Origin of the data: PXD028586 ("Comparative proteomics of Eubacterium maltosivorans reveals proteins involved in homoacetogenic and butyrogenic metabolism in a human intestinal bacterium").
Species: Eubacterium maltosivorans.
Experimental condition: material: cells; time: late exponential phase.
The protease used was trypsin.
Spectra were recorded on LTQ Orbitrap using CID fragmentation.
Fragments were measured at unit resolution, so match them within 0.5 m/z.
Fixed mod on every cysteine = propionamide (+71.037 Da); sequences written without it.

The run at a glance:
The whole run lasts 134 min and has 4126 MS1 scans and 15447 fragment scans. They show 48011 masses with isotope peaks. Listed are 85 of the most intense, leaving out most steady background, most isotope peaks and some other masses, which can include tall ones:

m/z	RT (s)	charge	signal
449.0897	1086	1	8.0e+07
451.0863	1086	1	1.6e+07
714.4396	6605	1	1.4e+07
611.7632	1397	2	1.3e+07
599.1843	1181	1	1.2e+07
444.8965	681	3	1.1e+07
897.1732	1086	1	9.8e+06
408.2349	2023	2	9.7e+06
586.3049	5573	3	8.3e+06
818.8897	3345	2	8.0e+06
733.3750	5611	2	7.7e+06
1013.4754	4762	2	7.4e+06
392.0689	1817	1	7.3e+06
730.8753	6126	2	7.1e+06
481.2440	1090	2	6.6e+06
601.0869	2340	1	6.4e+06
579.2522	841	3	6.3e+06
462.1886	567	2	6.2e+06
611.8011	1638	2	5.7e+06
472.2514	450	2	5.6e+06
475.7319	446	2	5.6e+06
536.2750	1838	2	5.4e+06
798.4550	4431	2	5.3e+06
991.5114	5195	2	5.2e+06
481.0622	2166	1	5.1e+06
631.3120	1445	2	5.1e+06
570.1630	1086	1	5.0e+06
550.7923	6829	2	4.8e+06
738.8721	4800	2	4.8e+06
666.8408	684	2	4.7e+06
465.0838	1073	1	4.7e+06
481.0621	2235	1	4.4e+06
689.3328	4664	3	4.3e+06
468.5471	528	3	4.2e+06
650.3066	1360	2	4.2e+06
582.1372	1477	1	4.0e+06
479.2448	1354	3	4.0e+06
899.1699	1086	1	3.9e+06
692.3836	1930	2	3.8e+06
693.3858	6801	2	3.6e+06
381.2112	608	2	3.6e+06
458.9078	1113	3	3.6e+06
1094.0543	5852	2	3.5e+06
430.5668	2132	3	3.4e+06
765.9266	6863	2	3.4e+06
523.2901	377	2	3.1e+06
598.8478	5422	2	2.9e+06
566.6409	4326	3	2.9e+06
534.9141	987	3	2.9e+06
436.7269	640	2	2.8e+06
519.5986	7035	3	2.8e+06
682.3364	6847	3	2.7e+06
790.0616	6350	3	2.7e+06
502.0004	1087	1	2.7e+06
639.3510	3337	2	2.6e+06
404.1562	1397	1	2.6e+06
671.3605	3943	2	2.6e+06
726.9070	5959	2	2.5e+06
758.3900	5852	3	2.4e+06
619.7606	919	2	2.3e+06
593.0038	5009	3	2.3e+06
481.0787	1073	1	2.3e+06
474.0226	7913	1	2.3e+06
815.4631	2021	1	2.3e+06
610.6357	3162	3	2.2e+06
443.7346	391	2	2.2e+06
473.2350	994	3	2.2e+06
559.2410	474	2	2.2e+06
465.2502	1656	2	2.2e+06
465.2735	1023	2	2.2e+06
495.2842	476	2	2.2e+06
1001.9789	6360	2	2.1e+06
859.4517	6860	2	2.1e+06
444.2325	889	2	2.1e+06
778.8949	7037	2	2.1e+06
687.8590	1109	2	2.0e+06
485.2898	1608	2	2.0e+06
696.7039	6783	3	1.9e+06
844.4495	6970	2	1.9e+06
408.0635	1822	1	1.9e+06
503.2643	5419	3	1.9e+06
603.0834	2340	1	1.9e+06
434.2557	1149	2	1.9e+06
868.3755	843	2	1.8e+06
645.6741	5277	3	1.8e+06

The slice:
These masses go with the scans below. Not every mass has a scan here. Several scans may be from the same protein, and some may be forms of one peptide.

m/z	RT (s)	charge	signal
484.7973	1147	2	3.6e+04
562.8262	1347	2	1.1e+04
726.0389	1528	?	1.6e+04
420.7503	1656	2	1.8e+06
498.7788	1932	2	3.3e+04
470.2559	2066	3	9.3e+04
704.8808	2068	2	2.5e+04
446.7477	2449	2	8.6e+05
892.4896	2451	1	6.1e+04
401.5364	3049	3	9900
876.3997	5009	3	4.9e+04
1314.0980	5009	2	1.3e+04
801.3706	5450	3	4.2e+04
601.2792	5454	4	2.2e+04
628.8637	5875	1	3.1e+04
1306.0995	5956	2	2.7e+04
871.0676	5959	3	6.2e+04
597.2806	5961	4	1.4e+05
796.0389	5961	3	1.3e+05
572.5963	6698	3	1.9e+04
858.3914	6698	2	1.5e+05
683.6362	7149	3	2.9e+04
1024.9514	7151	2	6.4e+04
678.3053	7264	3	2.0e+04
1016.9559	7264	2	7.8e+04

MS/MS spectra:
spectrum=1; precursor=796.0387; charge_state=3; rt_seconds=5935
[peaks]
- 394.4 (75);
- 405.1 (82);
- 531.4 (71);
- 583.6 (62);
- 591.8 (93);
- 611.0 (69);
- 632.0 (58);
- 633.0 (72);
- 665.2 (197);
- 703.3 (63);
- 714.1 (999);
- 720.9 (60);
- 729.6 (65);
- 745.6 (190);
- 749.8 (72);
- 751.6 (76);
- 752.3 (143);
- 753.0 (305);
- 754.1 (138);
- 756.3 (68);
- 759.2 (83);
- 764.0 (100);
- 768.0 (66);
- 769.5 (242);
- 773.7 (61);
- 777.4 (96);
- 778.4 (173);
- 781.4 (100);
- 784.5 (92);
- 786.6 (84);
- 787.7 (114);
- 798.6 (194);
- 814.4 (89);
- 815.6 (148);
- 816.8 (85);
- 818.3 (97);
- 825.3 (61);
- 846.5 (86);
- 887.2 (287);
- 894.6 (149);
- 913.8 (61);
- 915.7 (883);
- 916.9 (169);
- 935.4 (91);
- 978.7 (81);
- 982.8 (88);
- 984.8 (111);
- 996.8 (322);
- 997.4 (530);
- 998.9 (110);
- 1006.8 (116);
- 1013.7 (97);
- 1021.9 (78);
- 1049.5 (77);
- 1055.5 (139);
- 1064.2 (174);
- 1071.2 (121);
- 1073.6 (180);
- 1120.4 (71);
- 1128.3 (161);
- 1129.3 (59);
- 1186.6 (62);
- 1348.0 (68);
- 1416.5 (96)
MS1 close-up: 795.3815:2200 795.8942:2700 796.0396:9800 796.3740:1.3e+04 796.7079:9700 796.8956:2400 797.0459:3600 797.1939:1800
Identified fragments: 583.6 y10²⁺, 633.0 y11²⁺ +V, 818.3 y14²⁺ +EEL, 887.2 y15²⁺ +H, 591.8 y15³⁺, 915.7 y16²⁺ +G, 997.4 y17²⁺ +Y, 665.2 y17³⁺, 714.1 y18³⁺ +F, 1128.3 y19²⁺ +D, 798.6 b13²⁺, 984.8 b16²⁺ +DEE, 1064.2 b18²⁺ +TG, 1120.4 b19²⁺ +L
Top candidate: MDFYGHEELVFARDEETGLK
Estimated probability: 0.99
From: Glu/Leu/Phe/Val dehydrogenase (CPZ25_019405, A0A4P9CF56)

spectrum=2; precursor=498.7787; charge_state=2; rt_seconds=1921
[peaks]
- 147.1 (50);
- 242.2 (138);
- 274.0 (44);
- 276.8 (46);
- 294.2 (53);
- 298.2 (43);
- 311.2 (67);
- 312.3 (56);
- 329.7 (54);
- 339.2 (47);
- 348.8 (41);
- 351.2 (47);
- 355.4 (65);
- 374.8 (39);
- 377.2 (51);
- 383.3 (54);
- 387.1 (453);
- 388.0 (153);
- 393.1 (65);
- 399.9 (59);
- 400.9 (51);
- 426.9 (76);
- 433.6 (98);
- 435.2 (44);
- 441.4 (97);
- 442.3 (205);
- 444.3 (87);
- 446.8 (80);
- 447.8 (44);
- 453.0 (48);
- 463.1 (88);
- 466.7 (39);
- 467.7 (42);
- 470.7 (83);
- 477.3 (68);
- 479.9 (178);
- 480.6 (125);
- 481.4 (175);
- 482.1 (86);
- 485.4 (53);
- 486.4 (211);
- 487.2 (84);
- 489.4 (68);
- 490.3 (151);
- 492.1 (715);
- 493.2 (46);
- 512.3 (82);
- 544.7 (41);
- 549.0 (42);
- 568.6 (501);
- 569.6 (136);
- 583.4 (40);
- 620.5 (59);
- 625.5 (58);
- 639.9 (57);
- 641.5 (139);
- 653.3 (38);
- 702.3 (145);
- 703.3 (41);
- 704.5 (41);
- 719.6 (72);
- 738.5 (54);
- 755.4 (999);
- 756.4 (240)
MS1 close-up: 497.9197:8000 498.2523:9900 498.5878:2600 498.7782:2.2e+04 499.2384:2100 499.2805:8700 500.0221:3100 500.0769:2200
Identified fragments: 147.1 y1 +K, 294.2 y2 +F, 441.4 y3 +F, 512.3 y4 +A, 641.5 y5 +E, 755.4 y6 +N, 442.3 y7²⁺ +K, 242.2 b2 +LK, 485.4 b4 +NE, 738.5 y6-NH3, 339.2 b3-NH3, 756.4 y6 13C
Top candidate: LKNEAFFK
Estimated probability: 0.99
From: Glu/Leu/Phe/Val dehydrogenase (CPZ25_019405, A0A4P9CF56)

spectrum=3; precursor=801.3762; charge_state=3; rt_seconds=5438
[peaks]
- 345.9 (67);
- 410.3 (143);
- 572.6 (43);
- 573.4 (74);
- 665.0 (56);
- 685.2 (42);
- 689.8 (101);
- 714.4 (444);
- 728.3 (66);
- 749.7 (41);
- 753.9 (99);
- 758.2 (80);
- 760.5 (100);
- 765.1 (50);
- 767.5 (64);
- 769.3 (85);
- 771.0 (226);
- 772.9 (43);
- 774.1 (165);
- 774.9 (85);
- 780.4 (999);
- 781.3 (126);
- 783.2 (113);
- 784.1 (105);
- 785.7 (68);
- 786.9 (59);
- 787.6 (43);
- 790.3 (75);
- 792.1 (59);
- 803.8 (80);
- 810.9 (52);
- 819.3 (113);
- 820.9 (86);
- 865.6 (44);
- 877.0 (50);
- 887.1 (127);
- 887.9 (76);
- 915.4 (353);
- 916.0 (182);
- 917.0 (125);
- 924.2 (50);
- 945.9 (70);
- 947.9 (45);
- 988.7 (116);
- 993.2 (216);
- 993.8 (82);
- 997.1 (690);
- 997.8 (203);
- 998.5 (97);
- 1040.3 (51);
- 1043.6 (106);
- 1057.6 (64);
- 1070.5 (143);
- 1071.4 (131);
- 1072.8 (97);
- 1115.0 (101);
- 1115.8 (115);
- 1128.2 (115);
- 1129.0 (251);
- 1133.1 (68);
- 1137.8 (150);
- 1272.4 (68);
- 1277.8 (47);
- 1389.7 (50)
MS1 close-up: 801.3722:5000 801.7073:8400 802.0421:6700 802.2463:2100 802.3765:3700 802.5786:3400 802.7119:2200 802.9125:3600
Compared with scan 1, the neutral mass is about 16.01 Da heavier. The peaks in common include scan 1's y15²⁺, y16²⁺, y17²⁺, y17³⁺, y18³⁺ and y19²⁺. Shifted by that mass, divided by the ion's charge: scan 1's b16²⁺ to 993.2.
Identified fragments: 689.8 y12²⁺, 753.9 y13²⁺ +E, 887.1 y15²⁺ +HE, 915.4 y16²⁺ +G, 997.1 y17²⁺ +Y, 665.0 y17³⁺, 1070.5 y18²⁺ +F, 714.4 y18³⁺, 1128.2 y19²⁺ +D, 410.3 b3 +M[Oxidation]DF, 573.4 b4 +Y, 728.3 b12²⁺, 993.2 b16²⁺, 1043.6 b17²⁺ +T
Top candidate: M[Oxidation]DFYGHEELVFARDEETGLK
Estimated probability: 0.99
From: Glu/Leu/Phe/Val dehydrogenase (CPZ25_019405, A0A4P9CF56)

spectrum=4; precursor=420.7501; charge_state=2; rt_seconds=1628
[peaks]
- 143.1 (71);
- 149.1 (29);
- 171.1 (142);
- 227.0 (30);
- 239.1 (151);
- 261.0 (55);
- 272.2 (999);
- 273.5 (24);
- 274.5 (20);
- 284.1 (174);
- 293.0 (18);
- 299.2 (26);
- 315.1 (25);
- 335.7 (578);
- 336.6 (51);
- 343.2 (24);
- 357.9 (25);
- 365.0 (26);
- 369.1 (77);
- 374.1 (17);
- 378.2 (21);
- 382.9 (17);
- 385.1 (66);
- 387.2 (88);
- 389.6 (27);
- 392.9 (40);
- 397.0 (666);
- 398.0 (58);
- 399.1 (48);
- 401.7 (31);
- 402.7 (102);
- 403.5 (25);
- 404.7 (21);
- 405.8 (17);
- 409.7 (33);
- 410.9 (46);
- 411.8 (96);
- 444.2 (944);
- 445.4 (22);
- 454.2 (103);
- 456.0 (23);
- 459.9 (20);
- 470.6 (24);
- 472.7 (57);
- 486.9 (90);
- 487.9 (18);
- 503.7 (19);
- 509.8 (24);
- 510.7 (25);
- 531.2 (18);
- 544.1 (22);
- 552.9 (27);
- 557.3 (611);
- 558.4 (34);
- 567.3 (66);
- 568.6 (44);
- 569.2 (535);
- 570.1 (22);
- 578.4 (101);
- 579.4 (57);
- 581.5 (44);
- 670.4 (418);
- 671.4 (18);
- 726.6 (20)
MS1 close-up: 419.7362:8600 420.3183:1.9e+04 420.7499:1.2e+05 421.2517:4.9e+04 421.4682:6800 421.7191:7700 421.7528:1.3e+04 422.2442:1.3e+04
Identified fragments: 272.2 y2 +PR, 387.2 y3 +D, 444.2 y4 +G, 557.3 y5 +I, 670.4 y6 +I, 335.7 y6²⁺, 171.1 b2 +AV, 284.1 b3 +I, 454.2 b5 +IG, 569.2 b6 +D, 143.1 a2, 411.8 parent-H2O²⁺, 445.4 y4 13C, 558.4 y5 13C, 570.1 b6 13C, 671.4 y6 13C
Top candidate: AVIIGDPR
Estimated probability: 0.99
From: Glu/Leu/Phe/Val dehydrogenase (CPZ25_019405, A0A4P9CF56)

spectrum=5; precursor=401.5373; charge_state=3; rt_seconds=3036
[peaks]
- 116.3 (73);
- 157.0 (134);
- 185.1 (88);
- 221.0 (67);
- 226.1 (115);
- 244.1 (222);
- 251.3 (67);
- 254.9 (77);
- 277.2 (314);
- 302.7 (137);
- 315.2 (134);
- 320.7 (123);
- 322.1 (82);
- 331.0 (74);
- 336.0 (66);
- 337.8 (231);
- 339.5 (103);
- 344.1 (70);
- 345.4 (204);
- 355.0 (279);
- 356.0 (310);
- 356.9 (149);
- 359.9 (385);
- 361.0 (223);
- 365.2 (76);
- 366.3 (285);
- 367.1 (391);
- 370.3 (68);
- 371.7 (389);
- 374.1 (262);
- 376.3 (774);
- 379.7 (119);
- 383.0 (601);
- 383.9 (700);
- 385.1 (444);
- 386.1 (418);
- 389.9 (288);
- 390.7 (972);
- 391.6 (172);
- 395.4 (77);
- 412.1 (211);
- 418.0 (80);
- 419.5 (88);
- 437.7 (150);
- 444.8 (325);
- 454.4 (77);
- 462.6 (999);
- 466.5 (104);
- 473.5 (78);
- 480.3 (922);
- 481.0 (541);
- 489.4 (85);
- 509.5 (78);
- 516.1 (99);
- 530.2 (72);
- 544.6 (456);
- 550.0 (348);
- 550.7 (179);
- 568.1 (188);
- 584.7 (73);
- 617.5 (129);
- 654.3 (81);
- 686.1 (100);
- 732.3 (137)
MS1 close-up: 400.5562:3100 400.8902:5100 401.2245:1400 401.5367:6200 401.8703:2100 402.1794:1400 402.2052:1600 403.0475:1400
Identified fragments: 395.4 y3 +YGR, 371.7 y6²⁺ +FKA, 444.8 y7²⁺ +F, 480.3 y8²⁺ +A, 320.7 y8³⁺, 544.6 y9²⁺ +E, 244.1 b2 +NE, 315.2 b3 +A, 157.0 y1-H2O, 226.1 b2-H2O
Top candidate: NEAFFKAYGR
Estimated probability: 0.75
From: Glu/Leu/Phe/Val dehydrogenase (CPZ25_019405, A0A4P9CF56), if the peptide is right

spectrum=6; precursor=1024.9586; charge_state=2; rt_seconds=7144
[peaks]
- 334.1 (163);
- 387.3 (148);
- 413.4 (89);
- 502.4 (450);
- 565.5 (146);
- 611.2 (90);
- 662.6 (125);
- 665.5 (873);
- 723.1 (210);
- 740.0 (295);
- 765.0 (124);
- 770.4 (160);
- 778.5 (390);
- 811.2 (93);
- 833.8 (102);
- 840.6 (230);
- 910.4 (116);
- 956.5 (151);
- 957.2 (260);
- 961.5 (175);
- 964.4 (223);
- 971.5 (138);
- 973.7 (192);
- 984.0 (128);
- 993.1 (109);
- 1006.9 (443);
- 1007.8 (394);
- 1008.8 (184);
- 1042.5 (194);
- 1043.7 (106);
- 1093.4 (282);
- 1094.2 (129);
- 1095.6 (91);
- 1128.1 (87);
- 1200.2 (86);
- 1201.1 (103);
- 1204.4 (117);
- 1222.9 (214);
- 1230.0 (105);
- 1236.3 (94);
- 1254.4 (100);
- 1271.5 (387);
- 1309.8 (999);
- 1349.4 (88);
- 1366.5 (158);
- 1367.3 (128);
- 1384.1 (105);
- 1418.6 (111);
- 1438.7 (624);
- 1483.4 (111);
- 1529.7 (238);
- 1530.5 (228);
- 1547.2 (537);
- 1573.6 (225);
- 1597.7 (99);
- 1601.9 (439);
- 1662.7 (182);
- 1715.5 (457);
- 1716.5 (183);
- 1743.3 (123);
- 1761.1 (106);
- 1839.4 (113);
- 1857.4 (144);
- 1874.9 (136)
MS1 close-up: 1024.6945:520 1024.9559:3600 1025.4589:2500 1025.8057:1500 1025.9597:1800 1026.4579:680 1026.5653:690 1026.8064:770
Identified fragments: 387.3 y3 +VLR, 502.4 y4 +D, 665.5 y5 +Y, 778.5 y6 +L, 964.4 y8 +DA, 1093.4 y9 +E, 1309.8 y11 +SE, 1438.7 y12 +E, 1601.9 y13 +Y, 1715.5 y14 +N, 334.1 b2 +M[Oxidation]W, 611.2 b4 +NY, 956.5 b7 +ESE, 1271.5 b10 +EDA, 1662.7 b13 +LYD, 1874.9 b15 +VL, 723.1 b5-NH3, 1254.4 b10-NH3, 1366.5 b11-H2O, 1529.7 b12-H2O, 1094.2 y9 13C, 1716.5 y14 13C
Top candidate: M[Oxidation]WNYESEEDALYDVLR
Estimated probability: 0.85
Close rivals: MW[Oxidation]NYESEEDALYDVLR (confidence 0.05)
From: Glu/Leu/Phe/Val dehydrogenase (CPZ25_019405, A0A4P9CF56)

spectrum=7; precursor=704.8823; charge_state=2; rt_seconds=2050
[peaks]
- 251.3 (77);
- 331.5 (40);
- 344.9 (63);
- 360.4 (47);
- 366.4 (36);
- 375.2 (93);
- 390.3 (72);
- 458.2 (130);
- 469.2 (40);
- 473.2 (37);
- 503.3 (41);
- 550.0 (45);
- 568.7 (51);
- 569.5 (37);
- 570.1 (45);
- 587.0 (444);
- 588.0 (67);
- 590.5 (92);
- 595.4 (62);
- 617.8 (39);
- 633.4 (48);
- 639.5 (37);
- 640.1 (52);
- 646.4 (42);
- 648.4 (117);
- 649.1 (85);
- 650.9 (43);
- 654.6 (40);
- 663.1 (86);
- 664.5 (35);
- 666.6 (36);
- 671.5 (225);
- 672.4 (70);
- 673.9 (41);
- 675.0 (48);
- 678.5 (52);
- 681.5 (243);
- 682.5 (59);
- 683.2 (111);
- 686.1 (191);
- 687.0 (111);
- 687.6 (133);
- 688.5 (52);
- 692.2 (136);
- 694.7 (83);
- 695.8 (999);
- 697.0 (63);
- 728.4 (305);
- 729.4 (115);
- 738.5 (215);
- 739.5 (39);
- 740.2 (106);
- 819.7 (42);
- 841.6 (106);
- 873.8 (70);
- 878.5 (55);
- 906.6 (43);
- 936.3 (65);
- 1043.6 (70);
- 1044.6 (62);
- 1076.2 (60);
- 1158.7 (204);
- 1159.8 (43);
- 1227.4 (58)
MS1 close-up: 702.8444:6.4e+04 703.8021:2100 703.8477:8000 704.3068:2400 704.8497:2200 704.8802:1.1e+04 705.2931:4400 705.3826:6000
Identified fragments: 390.3 y4, 503.3 y5 +L, 671.5 y7 +PA, 728.4 y8 +G, 841.6 y9 +L, 1158.7 y12 +DTT, 648.4 y13²⁺ +H, 251.3 b2 +IH, 681.5 b6, 738.5 b7 +G, 906.6 b9 +PA, 695.8 parent-H2O²⁺, 672.4 y7 13C, 682.5 b6 13C, 729.4 y8 13C, 739.5 b7 13C, 1159.8 y12 13C
Top candidate: IHDTTLGPALGGTR
Estimated probability: 0.99
From: Glu/Leu/Phe/Val dehydrogenase (CPZ25_019405, A0A4P9CF56)

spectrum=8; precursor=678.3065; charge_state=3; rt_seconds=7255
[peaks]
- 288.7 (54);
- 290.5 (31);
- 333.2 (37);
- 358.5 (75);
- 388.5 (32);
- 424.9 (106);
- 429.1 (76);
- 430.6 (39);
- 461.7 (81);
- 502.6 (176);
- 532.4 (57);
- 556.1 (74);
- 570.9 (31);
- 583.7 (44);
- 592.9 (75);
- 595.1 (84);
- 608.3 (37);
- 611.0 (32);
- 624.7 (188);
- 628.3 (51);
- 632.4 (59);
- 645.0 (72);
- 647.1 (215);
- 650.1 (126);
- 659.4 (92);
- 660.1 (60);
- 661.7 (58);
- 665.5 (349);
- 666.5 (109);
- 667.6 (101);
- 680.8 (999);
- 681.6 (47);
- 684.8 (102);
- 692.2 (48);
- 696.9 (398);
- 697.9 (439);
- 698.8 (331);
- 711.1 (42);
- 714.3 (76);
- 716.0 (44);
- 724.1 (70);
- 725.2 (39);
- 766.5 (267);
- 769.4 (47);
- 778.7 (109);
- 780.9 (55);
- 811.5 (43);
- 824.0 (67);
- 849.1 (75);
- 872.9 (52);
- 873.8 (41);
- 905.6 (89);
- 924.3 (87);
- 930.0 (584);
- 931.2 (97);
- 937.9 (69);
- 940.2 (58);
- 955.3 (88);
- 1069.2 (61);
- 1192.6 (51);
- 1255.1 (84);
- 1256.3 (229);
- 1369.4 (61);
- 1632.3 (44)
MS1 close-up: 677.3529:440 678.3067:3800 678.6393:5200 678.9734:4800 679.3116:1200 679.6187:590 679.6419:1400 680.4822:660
Relative to scan 6, the neutral mass is about 16.00 Da lighter. The peaks in common include that scan's y4, y5 and y6.
Identified fragments: 502.6 y4, 665.5 y5 +Y, 778.7 y6 +L, 811.5 b6, 592.9 b9²⁺ +EED, 628.3 b10²⁺ +A, 684.8 b11²⁺ +L, 766.5 b12²⁺ +Y, 824.0 b13²⁺ +D, 930.0 b15²⁺ +VL, 711.1 y12-H2O²⁺, 666.5 y5 13C
Top candidate: MWNYESEEDALYDVLR
Estimated probability: 0.99
From: Glu/Leu/Phe/Val dehydrogenase (CPZ25_019405, A0A4P9CF56)

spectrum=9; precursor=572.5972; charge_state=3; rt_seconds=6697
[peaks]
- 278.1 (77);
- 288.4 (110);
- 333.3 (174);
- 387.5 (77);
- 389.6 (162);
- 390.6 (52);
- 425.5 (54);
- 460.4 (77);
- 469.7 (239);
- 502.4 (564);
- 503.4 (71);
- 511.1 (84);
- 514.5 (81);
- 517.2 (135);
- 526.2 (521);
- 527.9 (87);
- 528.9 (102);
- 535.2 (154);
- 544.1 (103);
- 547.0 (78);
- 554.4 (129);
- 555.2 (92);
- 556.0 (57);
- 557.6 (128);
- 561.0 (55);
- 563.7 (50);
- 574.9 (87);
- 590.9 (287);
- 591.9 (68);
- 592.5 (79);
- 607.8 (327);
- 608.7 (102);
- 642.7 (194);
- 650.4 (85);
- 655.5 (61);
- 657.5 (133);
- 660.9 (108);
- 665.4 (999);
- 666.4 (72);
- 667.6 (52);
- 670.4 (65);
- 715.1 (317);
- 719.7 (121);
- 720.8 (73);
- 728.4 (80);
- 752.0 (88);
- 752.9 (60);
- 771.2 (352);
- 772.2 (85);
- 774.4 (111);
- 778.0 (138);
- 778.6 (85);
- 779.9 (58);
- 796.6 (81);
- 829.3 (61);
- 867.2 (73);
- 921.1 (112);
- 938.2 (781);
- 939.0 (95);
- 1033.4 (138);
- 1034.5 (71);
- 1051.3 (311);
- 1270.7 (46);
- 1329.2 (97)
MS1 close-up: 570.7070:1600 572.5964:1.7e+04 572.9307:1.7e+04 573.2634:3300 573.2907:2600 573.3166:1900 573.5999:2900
Relative to scan 8, this peptide measures about 317.13 Da lighter. Shared peaks include scan 8's y4 and y6. Moved by the same mass, divided by the ion's charge: that scan's b10²⁺ to 469.7 (b8²⁺ here), b11²⁺ to 526.2 (b9²⁺ here), b12²⁺ to 607.8 (b10²⁺ here), b15²⁺ to 771.2 (b13²⁺ here).
Identified fragments: 288.4 y2 +LR, 387.5 y3 +V, 502.4 y4 +D, 333.3 y5²⁺ +Y, 778.6 y6 +L, 389.6 y6²⁺, 655.5 y11²⁺, 719.7 y12²⁺ +E, 278.1 b2 +NY, 867.2 b7, 938.2 b8 +A, 469.7 b8²⁺, 1051.3 b9 +L, 526.2 b9²⁺, 607.8 b10²⁺ +Y, 715.1 b12²⁺ +DV, 771.2 b13²⁺ +L, 1033.4 b9-H2O, 517.2 b9-H2O²⁺, 665.4 y5 or b11²⁺, 503.4 y4 13C, 939.0 b8 13C, 1034.5 b9-H2O 13C
Top candidate: NYESEEDALYDVLR
Estimated probability: 0.99
From: Glu/Leu/Phe/Val dehydrogenase (CPZ25_019405, A0A4P9CF56)

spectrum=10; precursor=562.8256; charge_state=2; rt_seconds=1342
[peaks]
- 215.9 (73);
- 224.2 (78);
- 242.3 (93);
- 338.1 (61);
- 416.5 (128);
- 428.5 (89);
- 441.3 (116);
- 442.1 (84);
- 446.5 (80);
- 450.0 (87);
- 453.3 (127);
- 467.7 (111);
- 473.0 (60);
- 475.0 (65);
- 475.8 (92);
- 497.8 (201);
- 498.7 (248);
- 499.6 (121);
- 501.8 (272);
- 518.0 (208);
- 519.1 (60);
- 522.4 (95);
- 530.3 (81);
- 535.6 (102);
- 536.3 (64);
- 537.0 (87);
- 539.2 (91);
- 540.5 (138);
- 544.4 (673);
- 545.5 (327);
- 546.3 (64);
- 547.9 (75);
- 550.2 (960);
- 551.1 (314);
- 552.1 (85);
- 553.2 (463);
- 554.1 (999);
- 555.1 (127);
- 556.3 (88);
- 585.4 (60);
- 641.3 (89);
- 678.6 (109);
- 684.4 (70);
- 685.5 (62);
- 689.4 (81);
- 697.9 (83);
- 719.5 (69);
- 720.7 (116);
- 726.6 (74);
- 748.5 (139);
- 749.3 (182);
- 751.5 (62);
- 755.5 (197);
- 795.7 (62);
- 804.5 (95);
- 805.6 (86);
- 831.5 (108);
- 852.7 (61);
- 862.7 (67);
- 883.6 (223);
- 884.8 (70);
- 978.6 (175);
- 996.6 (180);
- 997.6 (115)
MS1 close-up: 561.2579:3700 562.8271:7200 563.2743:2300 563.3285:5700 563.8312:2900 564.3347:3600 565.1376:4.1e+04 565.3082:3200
Against scan 2, this peptide measures about 128.09 Da heavier. Shared peaks include that scan's y3, y5 and y6.
Identified fragments: 441.3 y3 +FFK, 641.3 y5 +EA, 755.5 y6 +N, 883.6 y7 +K, 996.6 y8 +L, 242.3 b2 +KL, 684.4 b6, 831.5 b7 +F, 978.6 b8 +F, 224.2 b2-H2O, 585.4 a5, 554.1 parent-H2O²⁺, 884.8 y7 13C, 997.6 y8 13C
Top candidate: KLKNEAFFK
Estimated probability: 0.99
From: Glu/Leu/Phe/Val dehydrogenase (CPZ25_019405, A0A4P9CF56)

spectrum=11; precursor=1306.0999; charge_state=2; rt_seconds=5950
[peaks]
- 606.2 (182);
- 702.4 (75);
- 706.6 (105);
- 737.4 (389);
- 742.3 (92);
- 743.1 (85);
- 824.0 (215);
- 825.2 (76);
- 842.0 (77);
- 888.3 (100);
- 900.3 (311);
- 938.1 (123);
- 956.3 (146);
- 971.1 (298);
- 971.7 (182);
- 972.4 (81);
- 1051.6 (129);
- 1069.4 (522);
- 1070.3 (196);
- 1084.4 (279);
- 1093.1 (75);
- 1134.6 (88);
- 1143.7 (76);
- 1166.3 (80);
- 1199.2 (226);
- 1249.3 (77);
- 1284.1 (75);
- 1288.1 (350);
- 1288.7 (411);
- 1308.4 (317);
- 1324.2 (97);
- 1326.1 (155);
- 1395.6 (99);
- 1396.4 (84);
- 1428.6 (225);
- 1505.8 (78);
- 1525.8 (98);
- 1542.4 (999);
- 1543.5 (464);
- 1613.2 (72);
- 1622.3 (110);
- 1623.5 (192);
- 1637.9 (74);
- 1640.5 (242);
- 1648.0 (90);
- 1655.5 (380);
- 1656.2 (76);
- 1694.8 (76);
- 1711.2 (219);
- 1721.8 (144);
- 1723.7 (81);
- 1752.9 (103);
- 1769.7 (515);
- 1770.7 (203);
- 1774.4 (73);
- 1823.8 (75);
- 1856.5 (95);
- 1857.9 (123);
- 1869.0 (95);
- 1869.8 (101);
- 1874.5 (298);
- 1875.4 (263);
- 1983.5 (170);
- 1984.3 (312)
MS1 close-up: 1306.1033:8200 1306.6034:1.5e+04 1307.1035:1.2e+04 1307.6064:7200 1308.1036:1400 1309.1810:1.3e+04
Identified fragments: 606.2 y5, 737.4 y6 +M, 900.3 y7 +Y, 1084.4 y9 +IA, 1199.2 y10 +D, 1428.6 y12 +TQ, 1542.4 y13 +N, 1655.5 y14 +I, 1769.7 y15 +N, 1869.0 y16 +V, 842.0 b7, 956.3 b8 +N, 1069.4 b9 +I, 1640.5 b14, 1874.5 b16 +AY, 938.1 b8-H2O, 1166.3 b10-NH3, 1623.5 b14-NH3, 1694.8 b15-NH3, 1070.3 b9 13C, 1543.5 y13 13C, 1770.7 y15 13C, 1869.8 y16 13C, 1875.4 b16 13C
Top candidate: YYTAEDVNINTQDIAYMQETTK
Estimated probability: 0.99
From: Glu/Leu/Phe/Val dehydrogenase (CPZ25_019405, A0A4P9CF56)

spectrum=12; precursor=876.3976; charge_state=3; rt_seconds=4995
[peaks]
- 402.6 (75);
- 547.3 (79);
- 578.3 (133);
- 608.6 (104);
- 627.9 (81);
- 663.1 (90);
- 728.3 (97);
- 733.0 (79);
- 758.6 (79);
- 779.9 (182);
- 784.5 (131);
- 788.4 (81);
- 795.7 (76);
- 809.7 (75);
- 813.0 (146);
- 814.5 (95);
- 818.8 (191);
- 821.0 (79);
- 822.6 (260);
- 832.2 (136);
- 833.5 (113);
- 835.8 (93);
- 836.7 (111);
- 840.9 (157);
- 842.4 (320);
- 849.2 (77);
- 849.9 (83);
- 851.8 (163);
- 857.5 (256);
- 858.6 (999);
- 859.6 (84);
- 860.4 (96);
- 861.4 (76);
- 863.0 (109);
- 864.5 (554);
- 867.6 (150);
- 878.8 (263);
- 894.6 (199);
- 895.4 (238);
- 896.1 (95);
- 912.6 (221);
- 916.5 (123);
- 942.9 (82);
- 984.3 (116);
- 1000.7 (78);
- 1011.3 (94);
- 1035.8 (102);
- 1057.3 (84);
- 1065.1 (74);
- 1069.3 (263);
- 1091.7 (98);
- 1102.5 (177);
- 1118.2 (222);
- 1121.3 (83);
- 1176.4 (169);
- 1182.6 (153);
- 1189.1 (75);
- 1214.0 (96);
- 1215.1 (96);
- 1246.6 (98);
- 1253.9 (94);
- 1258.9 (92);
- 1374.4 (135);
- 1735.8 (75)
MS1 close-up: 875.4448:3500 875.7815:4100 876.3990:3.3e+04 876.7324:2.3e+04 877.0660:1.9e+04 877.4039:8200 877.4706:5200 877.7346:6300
Against scan 11, this peptide measures about 15.99 Da heavier. Recurring here: scan 11's b7 and b9. Shifted by that mass: that scan's y7 to 916.5.
Identified fragments: 916.5 y7, 608.6 y10²⁺ +DIA, 779.9 y13²⁺ +NTQ, 836.7 y14²⁺ +I, 942.9 y16²⁺ +VN, 1000.7 y17²⁺ +D, 1065.1 y18²⁺ +E, 842.4 b7, 1069.3 b9 +NI, 821.0 b14²⁺, 1091.7 y19-H2O²⁺, 814.5 a7
Top candidate: YYTAEDVNINTQDIAYM[Oxidation]QETTK
Estimated probability: 0.90
From: Glu/Leu/Phe/Val dehydrogenase (CPZ25_019405, A0A4P9CF56)

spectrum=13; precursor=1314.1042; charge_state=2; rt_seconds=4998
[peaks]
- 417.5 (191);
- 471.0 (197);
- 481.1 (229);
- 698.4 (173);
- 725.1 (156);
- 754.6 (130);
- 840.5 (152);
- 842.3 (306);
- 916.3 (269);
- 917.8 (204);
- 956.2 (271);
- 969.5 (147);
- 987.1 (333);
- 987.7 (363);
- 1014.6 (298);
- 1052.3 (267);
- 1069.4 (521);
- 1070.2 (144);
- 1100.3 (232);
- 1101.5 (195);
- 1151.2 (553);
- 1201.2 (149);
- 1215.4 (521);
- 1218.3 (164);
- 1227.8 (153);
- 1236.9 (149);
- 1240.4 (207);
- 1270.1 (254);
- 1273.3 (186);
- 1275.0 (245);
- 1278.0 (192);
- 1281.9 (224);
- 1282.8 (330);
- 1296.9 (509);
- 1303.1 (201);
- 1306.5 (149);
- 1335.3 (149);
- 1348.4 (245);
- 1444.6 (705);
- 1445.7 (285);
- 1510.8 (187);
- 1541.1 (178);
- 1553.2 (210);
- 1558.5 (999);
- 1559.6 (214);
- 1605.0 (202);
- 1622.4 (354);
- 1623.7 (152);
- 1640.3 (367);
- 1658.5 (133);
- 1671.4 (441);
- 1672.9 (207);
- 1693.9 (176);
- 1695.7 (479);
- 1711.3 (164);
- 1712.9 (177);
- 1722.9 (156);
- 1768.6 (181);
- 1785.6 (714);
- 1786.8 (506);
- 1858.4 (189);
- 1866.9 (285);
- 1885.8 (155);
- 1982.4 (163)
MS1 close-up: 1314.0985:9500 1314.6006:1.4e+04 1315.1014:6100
The same neutral mass as scan 12, in a different charge state and at about the same time. The peaks in common include scan 12's b7, b9 and y7.
Identified fragments: 916.3 y7, 987.1 y8 +A, 1100.3 y9 +I, 1215.4 y10 +D, 1444.6 y12 +TQ, 1558.5 y13 +N, 1671.4 y14 +I, 1785.6 y15 +N, 1151.2 y20²⁺, 842.3 b7, 956.2 b8 +N, 1069.4 b9 +I, 1768.6 y15-NH3, 481.1 b4-H2O, 725.1 b6-H2O, 1052.3 b9-NH3, 471.0 a4, 1070.2 b9 13C, 1101.5 y9 13C, 1445.7 y12 13C, 1559.6 y13 13C, 1786.8 y15 13C
Top candidate: YYTAEDVNINTQDIAYM[Oxidation]QETTK
Estimated probability: 0.90
From: Glu/Leu/Phe/Val dehydrogenase (CPZ25_019405, A0A4P9CF56)

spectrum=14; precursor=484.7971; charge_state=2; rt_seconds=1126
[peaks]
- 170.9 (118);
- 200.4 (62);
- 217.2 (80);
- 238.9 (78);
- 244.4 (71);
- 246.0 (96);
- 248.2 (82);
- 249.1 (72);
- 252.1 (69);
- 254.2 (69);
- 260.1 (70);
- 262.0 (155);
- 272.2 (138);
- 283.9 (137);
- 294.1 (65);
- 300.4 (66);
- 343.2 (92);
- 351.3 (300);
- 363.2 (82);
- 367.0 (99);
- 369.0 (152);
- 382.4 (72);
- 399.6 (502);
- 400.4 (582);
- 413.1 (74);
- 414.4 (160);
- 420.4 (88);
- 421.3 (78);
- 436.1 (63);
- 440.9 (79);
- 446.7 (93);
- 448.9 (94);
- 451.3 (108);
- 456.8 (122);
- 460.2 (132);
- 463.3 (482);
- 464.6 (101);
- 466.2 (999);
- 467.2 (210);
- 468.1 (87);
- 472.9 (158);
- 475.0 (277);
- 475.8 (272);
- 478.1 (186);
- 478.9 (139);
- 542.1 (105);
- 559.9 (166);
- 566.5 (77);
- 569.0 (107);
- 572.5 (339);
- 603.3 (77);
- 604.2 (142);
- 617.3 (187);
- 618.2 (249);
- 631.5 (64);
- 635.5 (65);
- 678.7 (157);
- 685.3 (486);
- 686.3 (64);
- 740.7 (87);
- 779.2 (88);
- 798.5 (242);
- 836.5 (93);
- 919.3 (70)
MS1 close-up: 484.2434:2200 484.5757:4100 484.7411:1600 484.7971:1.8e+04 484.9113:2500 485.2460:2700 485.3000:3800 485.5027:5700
Relative to scan 4, the neutral mass is about 128.09 Da heavier. The peaks in common include scan 4's b2. Moved by the same mass, divided by the ion's charge: that scan's y2 to 400.4 (y3 here), y4 to 572.5 (y5 here), y5 to 685.3 (y6 here), y6 to 798.5 (y7 here), y6²⁺ to 399.6 (y7²⁺ here).
Identified fragments: 400.4 y3 +PRK, 572.5 y5 +GD, 685.3 y6 +I, 343.2 y6²⁺, 798.5 y7 +I, 399.6 y7²⁺, 170.9 b2 +AV, 382.4 y3-H2O, 436.1 b5-H2O, 686.3 y6 13C
Top candidate: AVIIGDPRK
Estimated probability: 0.98
From: Glu/Leu/Phe/Val dehydrogenase (CPZ25_019405, A0A4P9CF56)

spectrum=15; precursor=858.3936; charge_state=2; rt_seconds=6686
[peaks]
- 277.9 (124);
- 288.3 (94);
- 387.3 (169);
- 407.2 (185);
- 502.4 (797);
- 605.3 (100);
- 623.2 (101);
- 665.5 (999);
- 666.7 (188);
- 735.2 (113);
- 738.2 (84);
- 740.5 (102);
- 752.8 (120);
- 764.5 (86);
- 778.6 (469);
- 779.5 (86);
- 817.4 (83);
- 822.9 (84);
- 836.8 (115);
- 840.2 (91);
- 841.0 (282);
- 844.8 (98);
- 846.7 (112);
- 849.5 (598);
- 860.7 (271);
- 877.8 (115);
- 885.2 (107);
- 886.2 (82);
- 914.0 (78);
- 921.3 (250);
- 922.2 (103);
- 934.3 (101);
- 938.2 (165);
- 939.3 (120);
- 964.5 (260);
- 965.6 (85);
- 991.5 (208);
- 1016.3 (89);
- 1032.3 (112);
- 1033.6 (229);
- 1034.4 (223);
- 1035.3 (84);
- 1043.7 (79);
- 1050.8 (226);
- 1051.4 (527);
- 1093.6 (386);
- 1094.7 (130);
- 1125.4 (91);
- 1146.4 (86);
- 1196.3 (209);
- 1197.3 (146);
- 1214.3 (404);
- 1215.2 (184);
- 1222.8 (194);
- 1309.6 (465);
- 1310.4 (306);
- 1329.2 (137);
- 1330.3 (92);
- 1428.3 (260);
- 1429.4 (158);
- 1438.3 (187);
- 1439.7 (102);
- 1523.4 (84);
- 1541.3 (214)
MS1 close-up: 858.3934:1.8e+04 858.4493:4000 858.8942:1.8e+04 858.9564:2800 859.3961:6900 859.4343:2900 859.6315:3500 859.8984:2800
The same neutral mass as scan 9, at another charge and at about the same time. Shared peaks include that scan's b8, b9, y2, y3, y4 and y6.
Identified fragments: 288.3 y2 +LR, 387.3 y3 +V, 502.4 y4 +D, 665.5 y5 +Y, 778.6 y6 +L, 964.5 y8 +DA, 1093.6 y9 +E, 1222.8 y10 +E, 1309.6 y11 +S, 407.2 b3 +NYE, 623.2 b5 +SE, 938.2 b8 +EDA, 1051.4 b9 +L, 1214.3 b10 +Y, 605.3 b5-H2O, 735.2 b6-NH3, 921.3 b8-NH3, 1033.6 b9-H2O, 1196.3 b10-H2O, 666.7 y5 13C, 779.5 y6 13C, 922.2 b8-NH3 13C, 939.3 b8 13C, 965.6 y8 13C, 1094.7 y9 13C, 1197.3 b10-H2O 13C, 1215.2 b10 13C, 1310.4 y11 13C
Top candidate: NYESEEDALYDVLR
Estimated probability: 0.99
From: Glu/Leu/Phe/Val dehydrogenase (CPZ25_019405, A0A4P9CF56)

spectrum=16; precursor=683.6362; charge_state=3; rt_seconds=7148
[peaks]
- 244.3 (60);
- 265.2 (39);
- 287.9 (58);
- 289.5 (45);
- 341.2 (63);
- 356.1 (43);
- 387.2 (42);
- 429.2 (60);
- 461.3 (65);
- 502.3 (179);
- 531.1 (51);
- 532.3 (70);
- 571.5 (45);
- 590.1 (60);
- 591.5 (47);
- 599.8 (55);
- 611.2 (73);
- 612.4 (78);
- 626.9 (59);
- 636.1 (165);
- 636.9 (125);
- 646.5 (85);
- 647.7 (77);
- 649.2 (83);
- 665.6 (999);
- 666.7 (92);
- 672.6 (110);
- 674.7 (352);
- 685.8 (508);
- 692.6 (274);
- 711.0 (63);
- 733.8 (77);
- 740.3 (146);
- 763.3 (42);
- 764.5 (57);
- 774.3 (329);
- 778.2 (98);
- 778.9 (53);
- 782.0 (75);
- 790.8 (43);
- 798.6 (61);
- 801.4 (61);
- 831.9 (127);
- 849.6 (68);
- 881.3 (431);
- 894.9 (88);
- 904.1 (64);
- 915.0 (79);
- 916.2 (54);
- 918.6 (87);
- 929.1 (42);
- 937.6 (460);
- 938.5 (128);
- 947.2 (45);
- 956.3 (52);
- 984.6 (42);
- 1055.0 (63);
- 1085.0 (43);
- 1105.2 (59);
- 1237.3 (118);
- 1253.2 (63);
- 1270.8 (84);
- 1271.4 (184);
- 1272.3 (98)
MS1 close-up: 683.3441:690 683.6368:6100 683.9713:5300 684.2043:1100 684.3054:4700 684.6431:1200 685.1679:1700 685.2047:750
The same neutral mass as scan 6, in a different charge state and at about the same time. Recurring here: scan 6's b4, b7, b10, y3, y4, y5 and y6.
Identified fragments: 387.2 y3 +VLR, 502.3 y4 +D, 665.6 y5 +Y, 778.2 y6 +L, 801.4 y13²⁺, 611.2 b4, 740.3 b5 +E, 956.3 b7 +SE, 1271.4 b10 +EDA, 636.1 b10²⁺, 692.6 b11²⁺ +L, 774.3 b12²⁺ +Y, 831.9 b13²⁺ +D, 881.3 b14²⁺ +V, 937.6 b15²⁺ +L, 646.5 y11-H2O²⁺, 666.7 y5 13C, 1272.3 b10 13C
Top candidate: M[Oxidation]WNYESEEDALYDVLR
Estimated probability: 0.95
From: Glu/Leu/Phe/Val dehydrogenase (CPZ25_019405, A0A4P9CF56)

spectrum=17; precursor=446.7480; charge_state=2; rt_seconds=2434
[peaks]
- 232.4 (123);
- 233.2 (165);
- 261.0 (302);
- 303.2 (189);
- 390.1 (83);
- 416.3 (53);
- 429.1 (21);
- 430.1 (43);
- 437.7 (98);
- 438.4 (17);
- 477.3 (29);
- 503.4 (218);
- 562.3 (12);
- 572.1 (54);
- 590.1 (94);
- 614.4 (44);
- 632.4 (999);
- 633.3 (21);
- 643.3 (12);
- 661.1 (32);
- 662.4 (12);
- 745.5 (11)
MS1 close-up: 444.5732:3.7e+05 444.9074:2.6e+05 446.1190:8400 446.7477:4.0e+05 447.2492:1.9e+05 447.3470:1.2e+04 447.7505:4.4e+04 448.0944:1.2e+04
Identified fragments: 232.4 y2 +GR, 303.2 y3 +A, 416.3 y4 +L, 503.4 y5 +S, 632.4 y6 +E, 261.0 b2 +FI, 390.1 b3 +E, 477.3 b4 +S, 590.1 b5 +L, 661.1 b6 +A, 614.4 y6-H2O, 643.3 b6-H2O, 233.2 a2, 437.7 parent-H2O²⁺
Top candidate: FIESLAGR
Estimated probability: 0.99
From: Glu/Leu/Phe/Val dehydrogenase (CPZ25_019405, A0A4P9CF56)

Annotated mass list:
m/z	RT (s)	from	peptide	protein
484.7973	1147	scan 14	AVIIGDPRK	Glu/Leu/Phe/Val dehydrogenase (A0A4P9CF56)
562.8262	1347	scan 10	KLKNEAFFK	Glu/Leu/Phe/Val dehydrogenase (A0A4P9CF56)
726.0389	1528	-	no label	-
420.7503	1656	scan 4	AVIIGDPR	Glu/Leu/Phe/Val dehydrogenase (A0A4P9CF56)
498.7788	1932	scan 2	LKNEAFFK	Glu/Leu/Phe/Val dehydrogenase (A0A4P9CF56)
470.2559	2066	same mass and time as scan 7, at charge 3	IHDTTLGPALGGTR	Glu/Leu/Phe/Val dehydrogenase (A0A4P9CF56)
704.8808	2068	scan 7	IHDTTLGPALGGTR	Glu/Leu/Phe/Val dehydrogenase (A0A4P9CF56)
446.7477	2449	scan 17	FIESLAGR	Glu/Leu/Phe/Val dehydrogenase (A0A4P9CF56)
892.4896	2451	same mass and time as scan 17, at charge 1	FIESLAGR	Glu/Leu/Phe/Val dehydrogenase (A0A4P9CF56)
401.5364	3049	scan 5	NEAFFKAYGR (uncertain)	Glu/Leu/Phe/Val dehydrogenase (A0A4P9CF56), if the peptide is right
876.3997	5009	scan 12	YYTAEDVNINTQDIAYM[Oxidation]QETTK	Glu/Leu/Phe/Val dehydrogenase (A0A4P9CF56)
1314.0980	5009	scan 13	YYTAEDVNINTQDIAYM[Oxidation]QETTK	Glu/Leu/Phe/Val dehydrogenase (A0A4P9CF56)
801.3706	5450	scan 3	M[Oxidation]DFYGHEELVFARDEETGLK	Glu/Leu/Phe/Val dehydrogenase (A0A4P9CF56)
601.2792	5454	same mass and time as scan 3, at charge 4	M[Oxidation]DFYGHEELVFARDEETGLK	Glu/Leu/Phe/Val dehydrogenase (A0A4P9CF56)
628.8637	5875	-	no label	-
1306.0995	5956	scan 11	YYTAEDVNINTQDIAYMQETTK	Glu/Leu/Phe/Val dehydrogenase (A0A4P9CF56)
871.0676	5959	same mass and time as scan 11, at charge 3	YYTAEDVNINTQDIAYMQETTK	Glu/Leu/Phe/Val dehydrogenase (A0A4P9CF56)
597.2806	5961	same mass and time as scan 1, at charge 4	MDFYGHEELVFARDEETGLK	Glu/Leu/Phe/Val dehydrogenase (A0A4P9CF56)
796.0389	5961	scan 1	MDFYGHEELVFARDEETGLK	Glu/Leu/Phe/Val dehydrogenase (A0A4P9CF56)
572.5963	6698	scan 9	NYESEEDALYDVLR	Glu/Leu/Phe/Val dehydrogenase (A0A4P9CF56)
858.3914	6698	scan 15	NYESEEDALYDVLR	Glu/Leu/Phe/Val dehydrogenase (A0A4P9CF56)
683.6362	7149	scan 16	M[Oxidation]WNYESEEDALYDVLR	Glu/Leu/Phe/Val dehydrogenase (A0A4P9CF56)
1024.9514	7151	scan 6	M[Oxidation]WNYESEEDALYDVLR (site uncertain)	Glu/Leu/Phe/Val dehydrogenase (A0A4P9CF56)
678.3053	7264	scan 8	MWNYESEEDALYDVLR	Glu/Leu/Phe/Val dehydrogenase (A0A4P9CF56)
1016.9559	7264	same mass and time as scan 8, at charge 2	MWNYESEEDALYDVLR	Glu/Leu/Phe/Val dehydrogenase (A0A4P9CF56)

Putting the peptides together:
- Scans 1, 2, 3, 4, 6, 7, 8, 9, 10, 11, 12, 13, 14, 15, 16 and 17: 10 peptides of Glu/Leu/Phe/Val dehydrogenase (CPZ25_019405, A0A4P9CF56). These scans cover residues 7-26, 31-60, 81-97 and 102-131 of its 347 residues. Scan 5 may belong here too.